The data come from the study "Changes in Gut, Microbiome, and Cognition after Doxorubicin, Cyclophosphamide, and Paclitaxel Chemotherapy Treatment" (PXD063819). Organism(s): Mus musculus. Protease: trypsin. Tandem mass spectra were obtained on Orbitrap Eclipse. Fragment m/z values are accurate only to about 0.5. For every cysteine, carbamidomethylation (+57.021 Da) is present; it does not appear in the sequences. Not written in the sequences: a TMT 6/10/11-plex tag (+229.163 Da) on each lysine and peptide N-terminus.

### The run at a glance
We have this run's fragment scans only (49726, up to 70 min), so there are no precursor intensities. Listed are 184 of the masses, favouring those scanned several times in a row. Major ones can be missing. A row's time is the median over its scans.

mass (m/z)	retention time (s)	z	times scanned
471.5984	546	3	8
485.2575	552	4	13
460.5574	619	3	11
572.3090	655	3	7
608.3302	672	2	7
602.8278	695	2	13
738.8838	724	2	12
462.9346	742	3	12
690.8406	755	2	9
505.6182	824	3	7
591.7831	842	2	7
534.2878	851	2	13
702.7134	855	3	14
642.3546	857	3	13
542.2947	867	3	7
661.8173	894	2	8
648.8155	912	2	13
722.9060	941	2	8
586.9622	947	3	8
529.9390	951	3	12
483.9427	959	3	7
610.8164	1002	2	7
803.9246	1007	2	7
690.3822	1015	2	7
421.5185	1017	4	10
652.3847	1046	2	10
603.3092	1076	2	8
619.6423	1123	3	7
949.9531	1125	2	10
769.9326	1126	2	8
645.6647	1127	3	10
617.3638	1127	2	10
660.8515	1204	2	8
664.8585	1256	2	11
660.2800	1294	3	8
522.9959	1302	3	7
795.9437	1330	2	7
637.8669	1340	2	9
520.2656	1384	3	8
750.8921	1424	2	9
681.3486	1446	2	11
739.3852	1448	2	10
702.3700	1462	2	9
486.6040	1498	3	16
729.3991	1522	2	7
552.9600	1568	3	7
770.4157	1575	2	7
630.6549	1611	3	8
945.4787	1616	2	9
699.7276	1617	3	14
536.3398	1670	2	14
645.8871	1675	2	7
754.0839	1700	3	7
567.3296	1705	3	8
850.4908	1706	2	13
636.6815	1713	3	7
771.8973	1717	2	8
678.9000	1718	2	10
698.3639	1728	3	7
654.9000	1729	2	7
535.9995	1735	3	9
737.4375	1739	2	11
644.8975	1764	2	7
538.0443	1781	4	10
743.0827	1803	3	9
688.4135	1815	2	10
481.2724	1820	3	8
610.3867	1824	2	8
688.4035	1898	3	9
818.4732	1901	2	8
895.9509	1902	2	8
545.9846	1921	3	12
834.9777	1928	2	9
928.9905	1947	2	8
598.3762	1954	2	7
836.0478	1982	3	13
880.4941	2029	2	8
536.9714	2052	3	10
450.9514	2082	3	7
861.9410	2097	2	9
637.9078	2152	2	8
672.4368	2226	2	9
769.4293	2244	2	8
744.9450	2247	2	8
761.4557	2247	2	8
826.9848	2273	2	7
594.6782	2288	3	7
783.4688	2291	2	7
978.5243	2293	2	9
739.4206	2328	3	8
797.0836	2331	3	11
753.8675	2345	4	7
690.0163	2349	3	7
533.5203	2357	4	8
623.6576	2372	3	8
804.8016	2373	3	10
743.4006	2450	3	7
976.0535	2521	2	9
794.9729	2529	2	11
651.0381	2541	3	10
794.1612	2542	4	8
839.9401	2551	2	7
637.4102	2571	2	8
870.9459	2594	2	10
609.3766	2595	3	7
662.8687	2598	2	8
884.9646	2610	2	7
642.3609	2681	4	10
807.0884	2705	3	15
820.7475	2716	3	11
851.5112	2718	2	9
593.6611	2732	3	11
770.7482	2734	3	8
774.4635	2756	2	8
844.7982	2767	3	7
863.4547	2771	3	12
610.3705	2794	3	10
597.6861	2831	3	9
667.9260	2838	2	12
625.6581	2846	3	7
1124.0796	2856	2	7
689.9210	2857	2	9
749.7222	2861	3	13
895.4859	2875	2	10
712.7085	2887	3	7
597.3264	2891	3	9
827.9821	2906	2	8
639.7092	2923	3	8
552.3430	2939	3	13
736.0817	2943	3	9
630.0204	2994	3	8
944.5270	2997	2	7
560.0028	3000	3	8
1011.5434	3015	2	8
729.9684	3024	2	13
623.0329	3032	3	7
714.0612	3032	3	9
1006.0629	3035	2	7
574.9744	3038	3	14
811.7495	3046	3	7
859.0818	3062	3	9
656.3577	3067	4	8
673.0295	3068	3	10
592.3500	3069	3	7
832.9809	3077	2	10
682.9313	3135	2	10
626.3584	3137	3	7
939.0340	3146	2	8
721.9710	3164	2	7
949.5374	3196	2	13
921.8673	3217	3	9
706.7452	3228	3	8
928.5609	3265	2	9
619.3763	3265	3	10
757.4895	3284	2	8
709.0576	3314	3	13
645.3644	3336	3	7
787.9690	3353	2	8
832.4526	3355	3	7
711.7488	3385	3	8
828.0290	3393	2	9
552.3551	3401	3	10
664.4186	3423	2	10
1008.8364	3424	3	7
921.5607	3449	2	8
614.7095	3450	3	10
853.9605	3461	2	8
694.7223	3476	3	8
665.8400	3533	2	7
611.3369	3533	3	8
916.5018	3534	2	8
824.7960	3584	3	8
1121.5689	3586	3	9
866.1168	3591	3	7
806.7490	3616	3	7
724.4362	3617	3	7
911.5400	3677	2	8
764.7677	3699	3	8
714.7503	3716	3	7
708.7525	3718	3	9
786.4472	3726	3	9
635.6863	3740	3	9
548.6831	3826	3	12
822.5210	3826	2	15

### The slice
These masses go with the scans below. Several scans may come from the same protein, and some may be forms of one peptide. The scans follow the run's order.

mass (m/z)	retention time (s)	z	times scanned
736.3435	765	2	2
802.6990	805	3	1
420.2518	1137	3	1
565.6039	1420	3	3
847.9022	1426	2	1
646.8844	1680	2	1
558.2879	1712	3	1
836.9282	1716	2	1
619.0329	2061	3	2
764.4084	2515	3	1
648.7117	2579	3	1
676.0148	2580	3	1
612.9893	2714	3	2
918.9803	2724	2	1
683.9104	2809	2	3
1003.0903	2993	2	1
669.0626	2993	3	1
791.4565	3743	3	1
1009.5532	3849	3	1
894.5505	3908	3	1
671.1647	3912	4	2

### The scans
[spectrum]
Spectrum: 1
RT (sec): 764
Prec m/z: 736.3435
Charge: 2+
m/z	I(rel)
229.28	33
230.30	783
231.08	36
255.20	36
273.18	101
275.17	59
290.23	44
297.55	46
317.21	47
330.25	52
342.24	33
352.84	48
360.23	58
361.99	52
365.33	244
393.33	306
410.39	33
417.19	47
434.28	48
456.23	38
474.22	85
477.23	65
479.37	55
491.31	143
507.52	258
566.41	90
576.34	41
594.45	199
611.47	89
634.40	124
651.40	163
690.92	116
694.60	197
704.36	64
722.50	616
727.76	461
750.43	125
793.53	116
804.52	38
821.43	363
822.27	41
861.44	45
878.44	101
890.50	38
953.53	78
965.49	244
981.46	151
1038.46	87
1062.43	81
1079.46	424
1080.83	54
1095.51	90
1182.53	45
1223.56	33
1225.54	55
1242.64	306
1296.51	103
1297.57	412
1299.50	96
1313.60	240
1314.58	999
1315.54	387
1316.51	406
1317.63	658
Ion assignments: 273.18: y2-NH3, 290.23: y2, 360.23: y3-NH3, 365.33: a1, 393.33: b1, 417.19: y4-NH3, 434.28: y4, 474.22: y5-NH3 or y9-H2O(2+), 479.37: a2, 491.31: y5, 507.52: b2, 566.41: a3, 576.34: b3-H2O, 594.45: b3, 634.40: y6-NH3, 651.40: y6, 694.60: a4, 704.36: b4-H2O, 722.50: b4, 727.76: p-H2O(2+), 750.43: y7, 793.53: a5, 804.52: b5-NH3, 821.43: b5, 822.27: b5 M+1, 861.44: y8-NH3, 878.44: y8, 953.53: a6, 965.49: y9, 981.46: b6, 1038.46: b7, 1062.43: y10-NH3, 1079.46: y10, 1095.51: b8, 1182.53: b9, 1297.57: b10
Top hit: YNSQVCGGSDR
Certainty: very strong, 99%
Protein: Integrin beta-2 (Itgb2, P11835)

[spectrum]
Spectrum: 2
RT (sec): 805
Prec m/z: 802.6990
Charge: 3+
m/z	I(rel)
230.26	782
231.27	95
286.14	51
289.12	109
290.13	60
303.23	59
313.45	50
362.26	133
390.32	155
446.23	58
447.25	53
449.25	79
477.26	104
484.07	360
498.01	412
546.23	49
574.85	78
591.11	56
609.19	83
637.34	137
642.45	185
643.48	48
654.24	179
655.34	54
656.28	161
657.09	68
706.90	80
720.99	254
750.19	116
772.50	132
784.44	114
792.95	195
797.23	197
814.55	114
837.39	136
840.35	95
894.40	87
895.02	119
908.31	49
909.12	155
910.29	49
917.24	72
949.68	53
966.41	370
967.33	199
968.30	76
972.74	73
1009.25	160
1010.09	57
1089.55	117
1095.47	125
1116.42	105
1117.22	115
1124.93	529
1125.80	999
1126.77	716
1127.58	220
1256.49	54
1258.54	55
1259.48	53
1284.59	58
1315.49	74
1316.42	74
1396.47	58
Ion assignments: 286.14: y2-NH3, 303.23: y2, 362.26: a1, 390.32: b1, 446.23: y3-NH3, 449.25: a2, 477.26: b2, 484.07: y8(2+), 498.01: b4(2+), 546.23: b5(2+), 574.85: b6(2+), 637.34: b3, 656.28: b7(2+), 706.90: y12(2+), 720.99: b8(2+), 792.95: b10(2+), 908.31: b12(2+), 966.41: y8, 967.33: y8 M+1, 972.74: b13(2+), 1009.25: y15(2+), 1095.47: y9, 1116.42: b15(2+), 1258.54: y10, 1259.48: y10 M+1, 1315.49: y11, 1316.42: y11 M+1
Top hit: CSCKPGYEGSACQCQR
Certainty: very strong, 99%
Protein: Integrin beta-2 (Itgb2, P11835)

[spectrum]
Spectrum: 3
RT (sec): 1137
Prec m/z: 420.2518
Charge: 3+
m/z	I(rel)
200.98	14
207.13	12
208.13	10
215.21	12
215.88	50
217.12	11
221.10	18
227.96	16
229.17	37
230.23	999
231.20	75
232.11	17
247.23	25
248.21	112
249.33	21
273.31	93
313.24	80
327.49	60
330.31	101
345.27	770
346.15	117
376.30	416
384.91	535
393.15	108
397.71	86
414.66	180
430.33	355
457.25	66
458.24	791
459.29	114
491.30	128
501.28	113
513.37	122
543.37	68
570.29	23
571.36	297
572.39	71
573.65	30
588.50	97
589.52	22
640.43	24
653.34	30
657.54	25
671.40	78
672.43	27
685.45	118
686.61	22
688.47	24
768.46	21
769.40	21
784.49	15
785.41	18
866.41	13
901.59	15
Ion assignments: 345.27: b1, 376.30: y1, 384.91: y5-H2O(2+), 393.15: b5(2+), 414.66: p-H2O(3+), 458.24: y6(2+), 570.29: b3-H2O, 571.36: b3-NH3, 588.50: b3, 589.52: b3 M+1, 671.40: y4, 672.43: y4 M+1, 768.46: y5-H2O, 784.49: b5
Top hit: DQDVPVK
Certainty: strong, 90%
Protein: FAT atypical cadherin 1 (Fat1, A0A1L1SQU7)

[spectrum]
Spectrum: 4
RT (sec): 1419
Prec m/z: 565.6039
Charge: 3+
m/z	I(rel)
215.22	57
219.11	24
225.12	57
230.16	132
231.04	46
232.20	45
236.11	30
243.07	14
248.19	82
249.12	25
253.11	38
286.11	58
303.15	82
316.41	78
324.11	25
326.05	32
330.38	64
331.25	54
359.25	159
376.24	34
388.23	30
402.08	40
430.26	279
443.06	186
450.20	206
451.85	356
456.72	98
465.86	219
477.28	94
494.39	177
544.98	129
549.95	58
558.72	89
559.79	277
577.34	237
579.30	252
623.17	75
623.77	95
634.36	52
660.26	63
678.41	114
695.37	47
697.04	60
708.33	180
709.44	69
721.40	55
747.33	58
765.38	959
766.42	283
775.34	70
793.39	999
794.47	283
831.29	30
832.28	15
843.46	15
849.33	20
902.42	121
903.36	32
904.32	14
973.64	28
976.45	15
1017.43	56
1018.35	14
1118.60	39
Ion assignments: 215.22: y2-NH3, 286.11: y3-NH3, 303.15: y3, 359.25: b1, 430.26: b2, 450.20: y4, 451.85: y8(2+), 456.72: b6-H2O(2+), 465.86: b6(2+), 494.39: b7(2+), 558.72: b8(2+), 577.34: b3, 579.30: y5, 623.77: b9(2+), 678.41: b4, 697.04: b10(2+), 708.33: y6, 709.44: y6 M+1, 747.33: y7-H2O, 765.38: y7, 766.42: y7 M+1, 775.34: b5-H2O, 793.39: b5, 794.47: b5 M+1, 902.42: y8, 903.36: y8 M+1, 1017.43: y9, 1018.35: y9 M+1, 1118.60: y10
Top hit: EAFTDHGEEFAGR
Certainty: very strong, 99%
Protein: unspecific monooxygenase (Cyp2c65, Q148B1)

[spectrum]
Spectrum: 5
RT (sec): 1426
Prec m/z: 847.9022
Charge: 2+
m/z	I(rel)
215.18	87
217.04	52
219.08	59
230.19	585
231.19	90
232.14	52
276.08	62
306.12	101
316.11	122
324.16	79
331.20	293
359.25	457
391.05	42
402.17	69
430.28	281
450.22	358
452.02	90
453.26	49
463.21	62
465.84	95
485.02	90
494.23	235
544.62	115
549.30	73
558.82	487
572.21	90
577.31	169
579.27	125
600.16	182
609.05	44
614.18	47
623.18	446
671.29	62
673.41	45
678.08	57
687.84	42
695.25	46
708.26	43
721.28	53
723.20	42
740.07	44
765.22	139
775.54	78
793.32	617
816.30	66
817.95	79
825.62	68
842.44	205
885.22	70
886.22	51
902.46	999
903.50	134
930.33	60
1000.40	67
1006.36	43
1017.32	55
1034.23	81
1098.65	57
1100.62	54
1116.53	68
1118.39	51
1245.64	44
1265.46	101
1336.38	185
Same neutral mass as scan 4, at another charge and at about the same time. Recurring here: scan 4's y4, y5, y6, y7, y8, y8(2+), y9 and y10.
Ion assignments: 215.18: y2-NH3, 331.20: a1, 359.25: b1, 402.17: a2, 430.28: b2, 450.22: y4, 452.02: y8(2+), 465.84: b6(2+), 494.23: b7(2+), 549.30: a3, 558.82: b8(2+), 577.31: b3, 579.27: y5, 623.18: b9(2+), 708.26: y6, 765.22: y7, 775.54: b5-H2O, 793.32: b5, 902.46: y8, 903.50: y8 M+1, 930.33: b6, 1000.40: y9-NH3, 1017.32: y9, 1098.65: b8-H2O, 1116.53: b8, 1118.39: y10, 1245.64: b9, 1265.46: y11, 1336.38: y12
Top hit: EAFTDHGEEFAGR
Certainty: very strong, 99%
Protein: unspecific monooxygenase (Cyp2c65, Q148B1)

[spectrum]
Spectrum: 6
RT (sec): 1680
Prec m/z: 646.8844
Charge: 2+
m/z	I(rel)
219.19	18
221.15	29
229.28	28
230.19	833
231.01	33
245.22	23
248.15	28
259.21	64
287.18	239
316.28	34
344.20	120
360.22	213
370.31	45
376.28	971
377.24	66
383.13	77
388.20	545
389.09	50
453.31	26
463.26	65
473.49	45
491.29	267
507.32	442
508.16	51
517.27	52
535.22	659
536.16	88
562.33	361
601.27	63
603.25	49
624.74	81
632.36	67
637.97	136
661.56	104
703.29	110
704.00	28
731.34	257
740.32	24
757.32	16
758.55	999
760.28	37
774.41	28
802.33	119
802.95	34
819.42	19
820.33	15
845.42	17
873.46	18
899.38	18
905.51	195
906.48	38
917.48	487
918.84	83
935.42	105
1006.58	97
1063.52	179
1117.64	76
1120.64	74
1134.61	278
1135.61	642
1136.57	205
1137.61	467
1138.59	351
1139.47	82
Ion assignments: 259.21: a1, 287.18: b1, 360.22: a2, 370.31: b2-H2O, 376.28: y1, 377.24: y1 M+1, 388.20: b2, 389.09: b2 M+1, 453.31: y6(2+), 491.29: y2, 507.32: a3, 517.27: b3-H2O, 535.22: b3, 536.16: b3 M+1, 562.33: y3, 632.36: b4, 637.97: p-H2O(2+), 661.56: y4, 731.34: b5, 758.55: y5, 774.41: a6, 802.33: b6, 899.38: b7-H2O, 905.51: y6, 906.48: y6 M+1, 917.48: b7, 1006.58: y7
Top hit: GTFPVADK
Certainty: very strong, 99%
Protein: a variant or close relative of unspecific monooxygenase (Cyp2c65, Q148B1)

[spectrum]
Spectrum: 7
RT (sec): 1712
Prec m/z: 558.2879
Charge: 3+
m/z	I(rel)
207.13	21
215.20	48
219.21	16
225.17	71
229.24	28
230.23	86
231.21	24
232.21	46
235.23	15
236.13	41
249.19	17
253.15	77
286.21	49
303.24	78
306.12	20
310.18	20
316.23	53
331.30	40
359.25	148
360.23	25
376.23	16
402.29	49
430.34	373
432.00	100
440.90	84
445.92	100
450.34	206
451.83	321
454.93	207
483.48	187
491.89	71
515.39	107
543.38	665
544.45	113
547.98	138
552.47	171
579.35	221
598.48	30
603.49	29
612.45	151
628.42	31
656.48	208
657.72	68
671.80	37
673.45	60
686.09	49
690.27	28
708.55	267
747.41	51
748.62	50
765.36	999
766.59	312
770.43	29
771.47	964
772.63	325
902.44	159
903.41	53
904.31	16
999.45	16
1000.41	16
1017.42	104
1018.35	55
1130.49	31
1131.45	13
Ion assignments: 215.20: y2-NH3, 232.21: y2, 286.21: y3-NH3, 303.24: y3, 331.30: a1, 359.25: b1, 360.23: b1 M+1, 402.29: a2, 430.34: b2, 445.92: b6-H2O(2+), 450.34: y4, 451.83: y8(2+), 454.93: b6(2+), 483.48: b7(2+), 515.39: a3, 543.38: b3, 544.45: b3 M+1, 547.98: b8(2+), 552.47: p-H2O(3+), 579.35: y5, 603.49: b9-H2O(2+), 612.45: b9(2+), 628.42: a4, 656.48: b4, 686.09: b10(2+), 747.41: y7-H2O, 765.36: y7, 771.47: b5, 772.63: b5 M+1, 902.44: y8, 903.41: y8 M+1, 1017.42: y9, 1018.35: y9 M+1, 1130.49: y10, 1131.45: y10 M+1
Top hit: EALIDHGEEFAGR
Certainty: very strong, 99%
Protein: a variant or close relative of unspecific monooxygenase (Cyp2c65, Q148B1)

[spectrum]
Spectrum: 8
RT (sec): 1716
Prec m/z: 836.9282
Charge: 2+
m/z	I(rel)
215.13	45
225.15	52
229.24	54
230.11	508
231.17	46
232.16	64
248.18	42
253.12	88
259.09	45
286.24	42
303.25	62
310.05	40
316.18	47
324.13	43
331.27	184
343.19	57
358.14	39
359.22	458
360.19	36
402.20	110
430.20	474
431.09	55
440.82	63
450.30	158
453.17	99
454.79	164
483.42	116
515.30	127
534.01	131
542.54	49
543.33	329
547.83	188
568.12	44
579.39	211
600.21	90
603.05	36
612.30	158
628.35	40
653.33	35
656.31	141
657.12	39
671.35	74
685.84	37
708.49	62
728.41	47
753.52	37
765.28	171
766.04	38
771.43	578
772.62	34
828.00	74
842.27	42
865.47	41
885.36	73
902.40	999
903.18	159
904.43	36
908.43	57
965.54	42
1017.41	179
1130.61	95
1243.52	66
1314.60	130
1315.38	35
Same neutral mass as scan 7, in a different charge state and at about the same time. Shared peaks include that scan's y2, y3, y4, y5, y7, y8, y9 and y10.
Ion assignments: 215.13: y2-NH3, 232.16: y2, 303.25: y3, 331.27: a1, 359.22: b1, 360.19: b1 M+1, 402.20: a2, 430.20: b2, 431.09: b2 M+1, 450.30: y4, 454.79: b6(2+), 483.42: b7(2+), 515.30: a3, 543.33: b3, 547.83: b8(2+), 579.39: y5, 612.30: b9(2+), 628.35: a4, 656.31: b4, 657.12: b4 M+1, 753.52: b5-H2O, 765.28: y7, 771.43: b5, 772.62: b5 M+1, 828.00: p-H2O(2+), 885.36: y8-NH3, 902.40: y8, 908.43: b6, 965.54: b7, 1017.41: y9, 1130.61: y10, 1243.52: y11, 1314.60: y12
Top hit: EALIDHGEEFAGR
Certainty: very strong, 99%
Protein: a variant or close relative of unspecific monooxygenase (Cyp2c65, Q148B1)

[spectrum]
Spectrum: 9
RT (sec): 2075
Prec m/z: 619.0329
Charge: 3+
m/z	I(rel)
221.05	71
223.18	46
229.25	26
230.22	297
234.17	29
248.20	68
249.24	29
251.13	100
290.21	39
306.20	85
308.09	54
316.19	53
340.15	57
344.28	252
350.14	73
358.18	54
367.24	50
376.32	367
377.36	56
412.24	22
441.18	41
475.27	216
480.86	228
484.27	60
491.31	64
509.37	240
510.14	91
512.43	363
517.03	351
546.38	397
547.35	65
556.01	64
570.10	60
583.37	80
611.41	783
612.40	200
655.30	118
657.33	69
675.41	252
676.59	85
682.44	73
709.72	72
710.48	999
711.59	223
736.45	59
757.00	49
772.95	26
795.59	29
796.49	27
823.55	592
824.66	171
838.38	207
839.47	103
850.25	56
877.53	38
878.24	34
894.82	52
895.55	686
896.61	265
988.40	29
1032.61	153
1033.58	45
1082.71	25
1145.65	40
Ion assignments: 306.20: b4(2+), 316.19: a1, 344.28: b1, 376.32: y1, 377.36: y1 M+1, 441.18: b2, 475.27: y2, 480.86: b7(2+), 484.27: a3, 509.37: b8(2+), 512.43: b3, 517.03: y7(2+), 546.38: y3, 547.35: y3 M+1, 583.37: a4, 611.41: b4, 612.40: b4 M+1, 655.30: b10(2+), 675.41: y4, 676.59: y4 M+1, 710.48: b5, 711.59: b5 M+1, 823.55: b6, 824.66: b6 M+1, 838.38: y5, 839.47: y5 M+1, 877.53: y6-H2O, 895.55: y6, 896.61: y6 M+1, 1032.61: y7, 1033.58: y7 M+1, 1145.65: y8
Top hit: NPAVVLHGYEAVK
Certainty: very strong, 99%
Protein: unspecific monooxygenase (Cyp2c65, Q148B1)

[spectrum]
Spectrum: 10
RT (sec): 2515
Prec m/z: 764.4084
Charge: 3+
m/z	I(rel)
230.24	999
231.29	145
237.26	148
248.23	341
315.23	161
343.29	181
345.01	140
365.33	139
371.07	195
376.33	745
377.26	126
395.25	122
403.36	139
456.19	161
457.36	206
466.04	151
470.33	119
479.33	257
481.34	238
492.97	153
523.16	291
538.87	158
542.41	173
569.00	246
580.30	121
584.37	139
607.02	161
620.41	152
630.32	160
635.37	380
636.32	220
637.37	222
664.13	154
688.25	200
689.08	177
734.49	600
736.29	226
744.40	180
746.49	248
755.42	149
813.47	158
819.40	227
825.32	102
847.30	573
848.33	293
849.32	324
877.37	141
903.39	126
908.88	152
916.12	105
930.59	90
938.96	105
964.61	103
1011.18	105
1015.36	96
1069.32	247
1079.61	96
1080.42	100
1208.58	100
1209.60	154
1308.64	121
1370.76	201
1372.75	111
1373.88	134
Ion assignments: 376.33: y1, 377.26: y1 M+1, 457.36: b2, 492.97: b6(2+), 542.41: b7(2+), 607.02: b8(2+), 620.41: b3, 635.37: y3, 734.49: b4, 746.49: y4-H2O, 755.42: b11-H2O(2+), 964.61: y6, 1079.61: y7, 1208.58: y8
Top hit: NIYNIHVEDSLECVK
Certainty: very strong, 99%
Protein: Integrin beta-2 (Itgb2, P11835)

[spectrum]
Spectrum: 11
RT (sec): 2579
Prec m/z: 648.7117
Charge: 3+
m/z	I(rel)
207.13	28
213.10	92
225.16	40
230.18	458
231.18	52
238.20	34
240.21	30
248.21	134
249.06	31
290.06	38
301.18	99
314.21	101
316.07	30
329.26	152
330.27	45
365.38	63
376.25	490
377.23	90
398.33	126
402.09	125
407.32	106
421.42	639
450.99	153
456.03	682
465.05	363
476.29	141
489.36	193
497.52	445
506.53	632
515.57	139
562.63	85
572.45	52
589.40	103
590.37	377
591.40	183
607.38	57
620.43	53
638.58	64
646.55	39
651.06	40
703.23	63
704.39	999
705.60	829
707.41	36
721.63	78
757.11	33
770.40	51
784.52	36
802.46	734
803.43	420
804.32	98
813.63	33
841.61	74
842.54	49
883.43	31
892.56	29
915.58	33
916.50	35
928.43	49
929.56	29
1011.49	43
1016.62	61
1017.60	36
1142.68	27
Ion assignments: 301.18: a1, 329.26: b1, 376.25: y1, 377.23: y1 M+1, 421.42: b5(2+), 456.03: b6-H2O(2+), 465.05: b6(2+), 476.29: b2, 489.36: y2, 506.53: b7-H2O(2+), 515.57: b7(2+), 589.40: b3, 590.37: y3, 591.40: y3 M+1, 620.43: b9(2+), 704.39: b4, 784.52: y5-H2O, 802.46: y5, 803.43: y5 M+1, 915.58: y6, 928.43: b6, 929.56: b6 M+1, 1011.49: b7-H2O, 1016.62: y7, 1017.60: y7 M+1, 1142.68: b8
Top hit: VFLDHSTLPDTLK
Certainty: very strong, 99%
Protein: Integrin beta-2 (Itgb2, P11835)

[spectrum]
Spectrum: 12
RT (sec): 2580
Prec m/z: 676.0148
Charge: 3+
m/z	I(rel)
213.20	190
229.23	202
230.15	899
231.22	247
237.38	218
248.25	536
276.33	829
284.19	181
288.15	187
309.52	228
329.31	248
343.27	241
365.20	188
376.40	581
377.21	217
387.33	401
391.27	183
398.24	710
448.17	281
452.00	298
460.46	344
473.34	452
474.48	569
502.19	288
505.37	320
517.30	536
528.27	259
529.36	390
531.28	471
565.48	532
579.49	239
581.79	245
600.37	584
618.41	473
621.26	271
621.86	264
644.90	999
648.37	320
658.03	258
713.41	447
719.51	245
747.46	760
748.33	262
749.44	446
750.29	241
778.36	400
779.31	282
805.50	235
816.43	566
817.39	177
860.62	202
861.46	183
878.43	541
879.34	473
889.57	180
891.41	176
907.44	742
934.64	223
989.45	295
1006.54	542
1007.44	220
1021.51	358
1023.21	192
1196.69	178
Ion assignments: 288.15: y2, 329.31: b1, 387.33: y3, 531.28: b3, 600.37: b4-H2O, 618.41: b4, 621.26: y5, 749.44: y6, 750.29: y6 M+1, 878.43: y7, 907.44: b6, 1006.54: y8, 1007.44: y8 M+1
Top hit: VMASECIQEQSFVIR
Certainty: very strong, 99%
Protein: Integrin beta-2 (Itgb2, P11835)

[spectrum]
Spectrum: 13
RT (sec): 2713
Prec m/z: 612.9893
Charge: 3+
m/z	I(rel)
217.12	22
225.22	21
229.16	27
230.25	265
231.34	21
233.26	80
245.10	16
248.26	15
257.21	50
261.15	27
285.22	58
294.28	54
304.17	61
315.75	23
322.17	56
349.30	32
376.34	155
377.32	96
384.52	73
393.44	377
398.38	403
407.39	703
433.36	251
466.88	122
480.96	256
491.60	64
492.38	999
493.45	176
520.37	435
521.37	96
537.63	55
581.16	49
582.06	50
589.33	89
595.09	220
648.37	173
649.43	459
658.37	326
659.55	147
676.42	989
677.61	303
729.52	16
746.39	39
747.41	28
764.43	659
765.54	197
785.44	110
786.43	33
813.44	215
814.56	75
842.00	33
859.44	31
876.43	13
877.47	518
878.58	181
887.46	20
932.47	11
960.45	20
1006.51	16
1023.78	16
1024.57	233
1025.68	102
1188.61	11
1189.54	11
Ion assignments: 217.12: y2(2+), 349.30: a1, 376.34: y1, 407.39: b5(2+), 433.36: y2, 480.96: b6(2+), 492.38: b2, 493.45: b2 M+1, 520.37: y3, 521.37: y3 M+1, 589.33: b3, 595.09: b8(2+), 648.37: a4, 649.43: y4, 658.37: b4-H2O, 676.42: b4, 677.61: b4 M+1, 746.39: y5-H2O, 764.43: y5, 765.54: y5 M+1, 785.44: a5, 813.44: b5, 814.56: b5 M+1, 877.47: y6, 878.58: y6 M+1, 960.45: b6, 1024.57: y7, 1025.68: y7 M+1, 1188.61: b8
Top hit: FDPSHFLDESGK
Certainty: very strong, 99%
Protein: a variant or close relative of unspecific monooxygenase (Cyp2c65, Q148B1)

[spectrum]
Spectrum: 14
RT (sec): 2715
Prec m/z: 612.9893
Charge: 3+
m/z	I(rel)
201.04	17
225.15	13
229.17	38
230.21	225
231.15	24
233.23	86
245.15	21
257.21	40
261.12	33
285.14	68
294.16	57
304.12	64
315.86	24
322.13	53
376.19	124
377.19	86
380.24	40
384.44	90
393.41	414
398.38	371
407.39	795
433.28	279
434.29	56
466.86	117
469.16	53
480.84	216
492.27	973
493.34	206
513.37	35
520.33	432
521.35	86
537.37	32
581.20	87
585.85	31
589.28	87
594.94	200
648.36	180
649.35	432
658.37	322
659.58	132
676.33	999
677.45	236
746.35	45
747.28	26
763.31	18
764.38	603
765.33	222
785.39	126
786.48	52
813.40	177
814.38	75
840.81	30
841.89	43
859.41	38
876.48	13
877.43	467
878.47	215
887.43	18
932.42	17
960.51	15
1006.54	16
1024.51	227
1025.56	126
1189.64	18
Same precursor as scan 13 and at about the same time. Shared peaks include that scan's b8(2+), y1, y2, y3, y4, y5, y6 and y7.
Ion assignments: 376.19: y1, 407.39: b5(2+), 433.28: y2, 434.29: y2 M+1, 480.84: b6(2+), 492.27: b2, 493.34: b2 M+1, 520.33: y3, 521.35: y3 M+1, 537.37: b7(2+), 581.20: y8(2+), 585.85: b8-H2O(2+), 589.28: b3, 594.94: b8(2+), 648.36: a4, 649.35: y4, 658.37: b4-H2O, 676.33: b4, 677.45: b4 M+1, 746.35: y5-H2O, 747.28: y5-H2O M+1, 764.38: y5, 765.33: y5 M+1, 785.39: a5, 813.40: b5, 814.38: b5 M+1, 859.41: y6-H2O, 877.43: y6, 878.47: y6 M+1, 960.51: b6, 1024.51: y7, 1025.56: y7 M+1
Top hit: FDPSHFLDESGK
Certainty: very strong, 99%
Protein: a variant or close relative of unspecific monooxygenase (Cyp2c65, Q148B1)

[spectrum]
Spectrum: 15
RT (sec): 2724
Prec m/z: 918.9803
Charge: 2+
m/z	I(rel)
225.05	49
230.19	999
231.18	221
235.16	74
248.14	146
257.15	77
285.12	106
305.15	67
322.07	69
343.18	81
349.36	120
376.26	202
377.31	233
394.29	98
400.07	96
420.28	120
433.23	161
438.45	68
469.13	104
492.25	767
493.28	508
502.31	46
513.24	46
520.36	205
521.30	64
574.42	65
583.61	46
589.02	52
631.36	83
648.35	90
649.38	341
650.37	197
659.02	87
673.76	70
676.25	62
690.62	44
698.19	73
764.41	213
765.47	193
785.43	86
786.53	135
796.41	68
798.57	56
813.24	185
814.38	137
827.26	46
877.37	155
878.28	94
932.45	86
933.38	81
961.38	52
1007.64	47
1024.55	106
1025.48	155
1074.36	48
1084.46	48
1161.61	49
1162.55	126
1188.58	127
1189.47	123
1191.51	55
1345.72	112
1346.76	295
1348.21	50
Same neutral mass as scan 13, in a different charge state and at about the same time. Shared peaks include scan 13's b8, y1, y2, y3, y4, y5, y6 and y7.
Ion assignments: 349.36: a1, 376.26: y1, 377.31: b1, 433.23: y2, 492.25: b2, 502.31: y3-H2O, 520.36: y3, 521.30: y3 M+1, 631.36: y4-H2O, 648.35: a4, 649.38: y4, 676.25: b4, 764.41: y5, 785.43: a5, 796.41: b5-NH3, 877.37: y6, 878.28: y6 M+1, 932.45: a6, 1007.64: y7-NH3, 1024.55: y7, 1161.61: y8, 1188.58: b8, 1345.72: y10
Top hit: FDPSHFLDESGK
Certainty: very strong, 99%
Protein: a variant or close relative of unspecific monooxygenase (Cyp2c65, Q148B1)

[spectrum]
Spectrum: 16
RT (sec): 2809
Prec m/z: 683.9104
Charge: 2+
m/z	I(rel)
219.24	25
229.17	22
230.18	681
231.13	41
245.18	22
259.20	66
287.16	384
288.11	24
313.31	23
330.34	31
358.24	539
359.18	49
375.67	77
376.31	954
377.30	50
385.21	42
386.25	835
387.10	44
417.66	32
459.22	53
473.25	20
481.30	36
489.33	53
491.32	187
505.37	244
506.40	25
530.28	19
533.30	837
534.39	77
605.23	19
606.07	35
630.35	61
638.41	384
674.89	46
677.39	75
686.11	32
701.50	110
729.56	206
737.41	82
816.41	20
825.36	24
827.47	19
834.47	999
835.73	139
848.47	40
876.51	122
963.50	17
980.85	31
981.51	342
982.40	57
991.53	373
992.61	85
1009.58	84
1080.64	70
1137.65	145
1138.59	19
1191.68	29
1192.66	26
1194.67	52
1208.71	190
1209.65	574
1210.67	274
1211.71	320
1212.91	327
Ion assignments: 259.20: a1, 287.16: b1, 358.24: a2, 376.31: y1, 377.30: y1 M+1, 386.25: b2, 387.10: b2 M+1, 417.66: y5(2+), 473.25: y2-H2O, 491.32: y2, 505.37: a3, 533.30: b3, 534.39: b3 M+1, 630.35: b4, 638.41: y3, 674.89: p-H2O(2+), 701.50: a5, 729.56: b5, 737.41: y4, 816.41: y5-H2O, 834.47: y5, 848.47: a6, 876.51: b6, 981.51: y6, 982.40: y6 M+1, 991.53: b7, 992.61: b7 M+1, 1080.64: y7
Top hit: GVFPVFDK
Certainty: very strong, 99%
Protein: unspecific monooxygenase (Cyp2c65, Q148B1)

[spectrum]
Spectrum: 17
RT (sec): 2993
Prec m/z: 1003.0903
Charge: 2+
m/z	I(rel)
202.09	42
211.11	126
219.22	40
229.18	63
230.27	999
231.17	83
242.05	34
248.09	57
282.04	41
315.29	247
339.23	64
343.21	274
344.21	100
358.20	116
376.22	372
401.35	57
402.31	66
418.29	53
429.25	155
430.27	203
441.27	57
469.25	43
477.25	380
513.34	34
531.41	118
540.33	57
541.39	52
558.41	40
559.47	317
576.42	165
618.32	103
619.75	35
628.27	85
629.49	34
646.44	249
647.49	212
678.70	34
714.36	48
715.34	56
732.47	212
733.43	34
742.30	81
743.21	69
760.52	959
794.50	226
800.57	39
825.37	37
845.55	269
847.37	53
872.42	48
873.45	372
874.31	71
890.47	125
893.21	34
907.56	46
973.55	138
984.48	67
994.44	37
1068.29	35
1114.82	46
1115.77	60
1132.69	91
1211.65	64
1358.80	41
Ion assignments: 315.29: a1, 343.21: b1, 358.20: y1-H2O, 376.22: y1, 402.31: a2, 430.27: b2, 477.25: y2, 531.41: a3, 558.41: y3-H2O, 559.47: b3, 576.42: y3, 618.32: a4, 628.27: b4-H2O, 646.44: b4, 732.47: a5, 742.30: b5-H2O, 760.52: b5, 794.50: y5, 845.55: a6, 873.45: b6, 874.31: b6 M+1, 890.47: y6-NH3, 907.56: y6, 973.55: a7, 984.48: b7-NH3, 1114.82: y8-H2O, 1132.69: y8, 1211.65: b9, 1358.80: b10
Top hit: LSESNIQPIFAVTK
Certainty: very strong, 99%
Protein: Integrin beta-2 (Itgb2, P11835)

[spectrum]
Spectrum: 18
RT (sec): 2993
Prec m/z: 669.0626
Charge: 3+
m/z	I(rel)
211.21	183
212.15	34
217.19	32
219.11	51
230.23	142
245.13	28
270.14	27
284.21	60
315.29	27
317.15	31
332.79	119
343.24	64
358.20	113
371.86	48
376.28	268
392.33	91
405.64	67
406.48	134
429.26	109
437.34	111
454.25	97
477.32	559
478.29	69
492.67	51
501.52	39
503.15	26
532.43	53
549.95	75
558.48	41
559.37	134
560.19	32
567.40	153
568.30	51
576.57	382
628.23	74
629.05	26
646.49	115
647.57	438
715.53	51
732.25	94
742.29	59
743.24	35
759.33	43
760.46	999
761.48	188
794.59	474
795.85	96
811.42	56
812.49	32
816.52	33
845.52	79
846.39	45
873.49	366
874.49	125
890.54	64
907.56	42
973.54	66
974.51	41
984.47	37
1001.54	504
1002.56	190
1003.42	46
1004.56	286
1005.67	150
The same neutral mass as scan 17, in a different charge state and at about the same time. The peaks in common include that scan's b4, b5, b6, y1, y2, y3, y5 and y6.
Ion assignments: 315.29: a1, 343.24: b1, 376.28: y1, 437.34: b6(2+), 454.25: y6(2+), 477.32: y2, 478.29: y2 M+1, 501.52: b7(2+), 549.95: b8(2+), 559.37: b3, 560.19: b3 M+1, 576.57: y3, 646.49: b4, 647.57: y4, 760.46: b5, 761.48: b5 M+1, 794.59: y5, 845.52: a6, 873.49: b6, 874.49: b6 M+1, 907.56: y6, 1001.54: b7, 1002.56: b7 M+1, 1004.56: y7, 1005.67: y7 M+1
Top hit: LSESNIQPIFAVTK
Certainty: very strong, 99%
Protein: Integrin beta-2 (Itgb2, P11835)

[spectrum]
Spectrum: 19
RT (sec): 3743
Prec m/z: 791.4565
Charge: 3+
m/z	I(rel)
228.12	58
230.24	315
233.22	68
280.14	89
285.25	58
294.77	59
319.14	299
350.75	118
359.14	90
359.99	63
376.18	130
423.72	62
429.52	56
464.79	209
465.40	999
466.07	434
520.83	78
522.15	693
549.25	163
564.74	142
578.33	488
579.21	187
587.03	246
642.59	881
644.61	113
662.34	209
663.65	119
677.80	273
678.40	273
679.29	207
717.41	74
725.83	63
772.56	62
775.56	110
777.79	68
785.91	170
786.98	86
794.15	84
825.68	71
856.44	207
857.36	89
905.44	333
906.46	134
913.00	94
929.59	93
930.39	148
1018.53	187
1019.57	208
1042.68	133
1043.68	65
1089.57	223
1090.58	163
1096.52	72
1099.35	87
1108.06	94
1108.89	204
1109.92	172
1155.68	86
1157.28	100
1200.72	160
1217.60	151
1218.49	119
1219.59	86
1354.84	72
Ion assignments: 319.14: y3, 350.75: b2(2+), 465.40: b5(2+), 522.15: b6(2+), 549.25: y5, 578.33: b7(2+), 642.59: b8(2+), 662.34: y6, 678.40: b9(2+), 856.44: b12(2+), 905.44: y8, 906.46: y8 M+1, 913.00: b13(2+), 929.59: b5, 1018.53: y9, 1042.68: b6, 1043.68: b6 M+1, 1089.57: y10, 1090.58: y10 M+1, 1155.68: b7, 1217.60: y11, 1218.49: y11 M+1, 1354.84: b9
Top hit: KLGGDLLQALNEITESGR
Certainty: very strong, 99%
Protein: Integrin beta-2 (Itgb2, P11835)

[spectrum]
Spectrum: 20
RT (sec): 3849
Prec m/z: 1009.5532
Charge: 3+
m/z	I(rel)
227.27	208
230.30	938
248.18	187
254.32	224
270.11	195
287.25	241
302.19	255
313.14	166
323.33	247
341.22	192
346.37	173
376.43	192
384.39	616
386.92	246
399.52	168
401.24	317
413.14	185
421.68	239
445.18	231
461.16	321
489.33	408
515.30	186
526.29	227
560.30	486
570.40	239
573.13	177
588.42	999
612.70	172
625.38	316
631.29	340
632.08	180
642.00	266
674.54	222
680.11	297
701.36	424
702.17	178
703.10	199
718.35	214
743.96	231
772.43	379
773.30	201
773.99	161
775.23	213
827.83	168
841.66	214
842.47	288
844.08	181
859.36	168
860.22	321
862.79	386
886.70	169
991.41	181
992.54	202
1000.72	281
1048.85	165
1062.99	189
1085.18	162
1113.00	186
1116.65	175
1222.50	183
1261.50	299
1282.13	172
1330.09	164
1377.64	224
Ion assignments: 287.25: b1, 401.24: y3, 489.33: b3, 515.30: y4, 570.40: b4-H2O, 588.42: b4, 631.29: y8(2+), 701.36: b5, 702.17: b5 M+1, 772.43: b6, 773.30: b6 M+1, 827.83: y11(2+)
Top hit: GTTVIASLTSVLYDDKEFLNPER
Certainty: very strong, 99%
Protein: a variant or close relative of unspecific monooxygenase (Cyp2c65, Q148B1)

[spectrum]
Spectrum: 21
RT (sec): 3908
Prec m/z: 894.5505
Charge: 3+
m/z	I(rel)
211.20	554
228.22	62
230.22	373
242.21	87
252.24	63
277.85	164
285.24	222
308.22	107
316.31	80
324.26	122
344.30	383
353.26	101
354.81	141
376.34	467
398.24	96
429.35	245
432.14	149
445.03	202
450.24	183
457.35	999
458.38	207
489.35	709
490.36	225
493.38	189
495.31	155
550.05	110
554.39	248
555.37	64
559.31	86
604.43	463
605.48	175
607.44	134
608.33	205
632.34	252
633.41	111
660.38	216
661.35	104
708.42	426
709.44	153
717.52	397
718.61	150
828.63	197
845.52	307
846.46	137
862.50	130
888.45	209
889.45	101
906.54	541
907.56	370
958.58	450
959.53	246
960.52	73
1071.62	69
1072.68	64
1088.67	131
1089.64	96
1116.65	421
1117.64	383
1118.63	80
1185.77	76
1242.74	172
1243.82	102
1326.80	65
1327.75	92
Ion assignments: 277.85: b3(2+), 316.31: a1, 344.30: b1, 376.34: y1, 429.35: a2, 457.35: b2, 458.38: b2 M+1, 489.35: y2, 490.36: y2 M+1, 554.39: b3, 555.37: b3 M+1, 604.43: y3, 605.48: y3 M+1, 607.44: b10(2+), 708.42: b5, 709.44: b5 M+1, 717.52: y4, 718.61: y4 M+1, 845.52: y5, 846.46: y5 M+1, 862.50: b15(2+), 906.54: b7, 907.56: b7 M+1, 958.58: y6, 959.53: y6 M+1, 1071.62: y7, 1116.65: b9, 1185.77: y8, 1242.74: y9, 1243.82: y9 M+1, 1326.80: b11
Top hit: NLPPGPTPLPIIGNILQLDLK
Certainty: very strong, 99%
Protein: unspecific monooxygenase (Cyp2c65, Q148B1)

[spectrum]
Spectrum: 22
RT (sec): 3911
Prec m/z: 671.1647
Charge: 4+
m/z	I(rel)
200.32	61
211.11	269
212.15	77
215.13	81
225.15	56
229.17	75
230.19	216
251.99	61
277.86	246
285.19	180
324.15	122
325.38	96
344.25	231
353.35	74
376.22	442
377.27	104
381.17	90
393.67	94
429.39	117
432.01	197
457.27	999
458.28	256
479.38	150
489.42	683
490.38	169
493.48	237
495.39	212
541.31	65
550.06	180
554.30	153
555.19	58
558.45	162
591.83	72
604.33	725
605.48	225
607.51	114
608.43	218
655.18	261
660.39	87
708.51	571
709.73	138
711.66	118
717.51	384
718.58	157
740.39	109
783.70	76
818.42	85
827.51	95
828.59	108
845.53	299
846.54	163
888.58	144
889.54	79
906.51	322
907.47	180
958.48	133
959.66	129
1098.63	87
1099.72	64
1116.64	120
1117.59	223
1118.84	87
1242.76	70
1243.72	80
Same neutral mass as scan 21, at another charge and at about the same time. The peaks in common include scan 21's b10(2+), y1, y2, y3, y4, y5, y6 and y9.
Ion assignments: 229.17: b2(2+), 277.86: b3(2+), 344.25: b1, 376.22: y1, 377.27: y1 M+1, 429.39: a2, 457.27: b2, 458.28: b2 M+1, 489.42: y2, 490.38: y2 M+1, 554.30: b3, 555.19: b3 M+1, 604.33: y3, 605.48: y3 M+1, 607.51: b10(2+), 708.51: b5, 711.66: b12-H2O(2+), 717.51: y4, 718.58: y4 M+1, 783.70: y12(2+), 827.51: y5-H2O, 845.53: y5, 846.54: y5 M+1, 888.58: y14(2+) or b7-H2O, 906.51: b7, 907.47: b7 M+1, 958.48: y6, 1098.63: b9-H2O, 1116.64: b9, 1242.76: y9
Top hit: NLPPGPTPLPIIGNILQLDLK
Certainty: very strong, 99%
Protein: unspecific monooxygenase (Cyp2c65, Q148B1)

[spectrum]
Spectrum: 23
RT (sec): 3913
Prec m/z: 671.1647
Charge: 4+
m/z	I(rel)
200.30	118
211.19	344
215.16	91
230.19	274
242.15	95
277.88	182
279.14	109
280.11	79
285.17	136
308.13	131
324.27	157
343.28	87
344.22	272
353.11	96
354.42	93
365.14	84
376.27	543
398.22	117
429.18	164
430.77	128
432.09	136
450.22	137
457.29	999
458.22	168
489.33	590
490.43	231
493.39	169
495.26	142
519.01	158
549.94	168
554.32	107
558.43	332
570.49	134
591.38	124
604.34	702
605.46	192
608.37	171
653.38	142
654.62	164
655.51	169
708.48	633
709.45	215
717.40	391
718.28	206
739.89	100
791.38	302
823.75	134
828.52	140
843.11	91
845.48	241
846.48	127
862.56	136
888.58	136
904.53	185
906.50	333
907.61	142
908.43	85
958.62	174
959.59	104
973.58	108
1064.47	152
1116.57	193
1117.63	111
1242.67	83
Same precursor as scan 22 and at about the same time. The peaks in common include scan 22's b9, y1, y2, y3, y4, y5, y6 and y9.
Ion assignments: 344.22: b1, 376.27: y1, 457.29: b2, 458.22: b2 M+1, 489.33: y2, 490.43: y2 M+1, 554.32: b3, 604.34: y3, 605.46: y3 M+1, 708.48: b5, 709.45: b5 M+1, 717.40: y4, 718.28: y4 M+1, 739.89: b13-H2O(2+), 828.52: y5-NH3, 845.48: y5, 846.48: y5 M+1, 862.56: b15(2+), 888.58: y14(2+) or b7-H2O, 906.50: b7, 907.61: b7 M+1, 958.62: y6, 959.59: y6 M+1, 1116.57: b9, 1117.63: b9 M+1, 1242.67: y9
Top hit: NLPPGPTPLPIIGNILQLDLK
Certainty: very strong, 99%
Protein: unspecific monooxygenase (Cyp2c65, Q148B1)

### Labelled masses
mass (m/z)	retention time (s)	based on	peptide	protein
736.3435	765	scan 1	YNSQVCGGSDR	Itgb2
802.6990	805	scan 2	CSCKPGYEGSACQCQR	Itgb2
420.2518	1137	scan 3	DQDVPVK	Fat1
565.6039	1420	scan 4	EAFTDHGEEFAGR	Cyp2c65
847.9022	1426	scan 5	EAFTDHGEEFAGR	Cyp2c65
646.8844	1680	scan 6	GTFPVADK	a variant or close relative of Cyp2c65
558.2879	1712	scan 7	EALIDHGEEFAGR	a variant or close relative of Cyp2c65
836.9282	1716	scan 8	EALIDHGEEFAGR	a variant or close relative of Cyp2c65
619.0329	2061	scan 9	NPAVVLHGYEAVK	Cyp2c65
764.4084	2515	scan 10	NIYNIHVEDSLECVK	Itgb2
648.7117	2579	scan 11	VFLDHSTLPDTLK	Itgb2
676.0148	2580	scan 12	VMASECIQEQSFVIR	Itgb2
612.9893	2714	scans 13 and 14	FDPSHFLDESGK	a variant or close relative of Cyp2c65
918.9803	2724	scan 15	FDPSHFLDESGK	a variant or close relative of Cyp2c65
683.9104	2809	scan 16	GVFPVFDK	Cyp2c65
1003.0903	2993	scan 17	LSESNIQPIFAVTK	Itgb2
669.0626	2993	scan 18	LSESNIQPIFAVTK	Itgb2
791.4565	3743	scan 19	KLGGDLLQALNEITESGR	Itgb2
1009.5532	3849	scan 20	GTTVIASLTSVLYDDKEFLNPER	a variant or close relative of Cyp2c65
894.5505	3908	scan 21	NLPPGPTPLPIIGNILQLDLK	Cyp2c65
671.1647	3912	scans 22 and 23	NLPPGPTPLPIIGNILQLDLK	Cyp2c65

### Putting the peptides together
- Scans 1, 2, 10, 11, 12, 17, 18 and 19: 7 peptides of Integrin beta-2 (Itgb2, P11835). These scans cover residues 149-166, 312-325, 368-380, 416-430, 545-555, 563-578 and 685-699 of its 771 residues.
- Scans 4, 5, 6, 7, 8, 9, 13, 14, 15, 16, 20, 21, 22 and 23: 8 peptides of unspecific monooxygenase (Cyp2c65, Q148B1) or of its close relatives.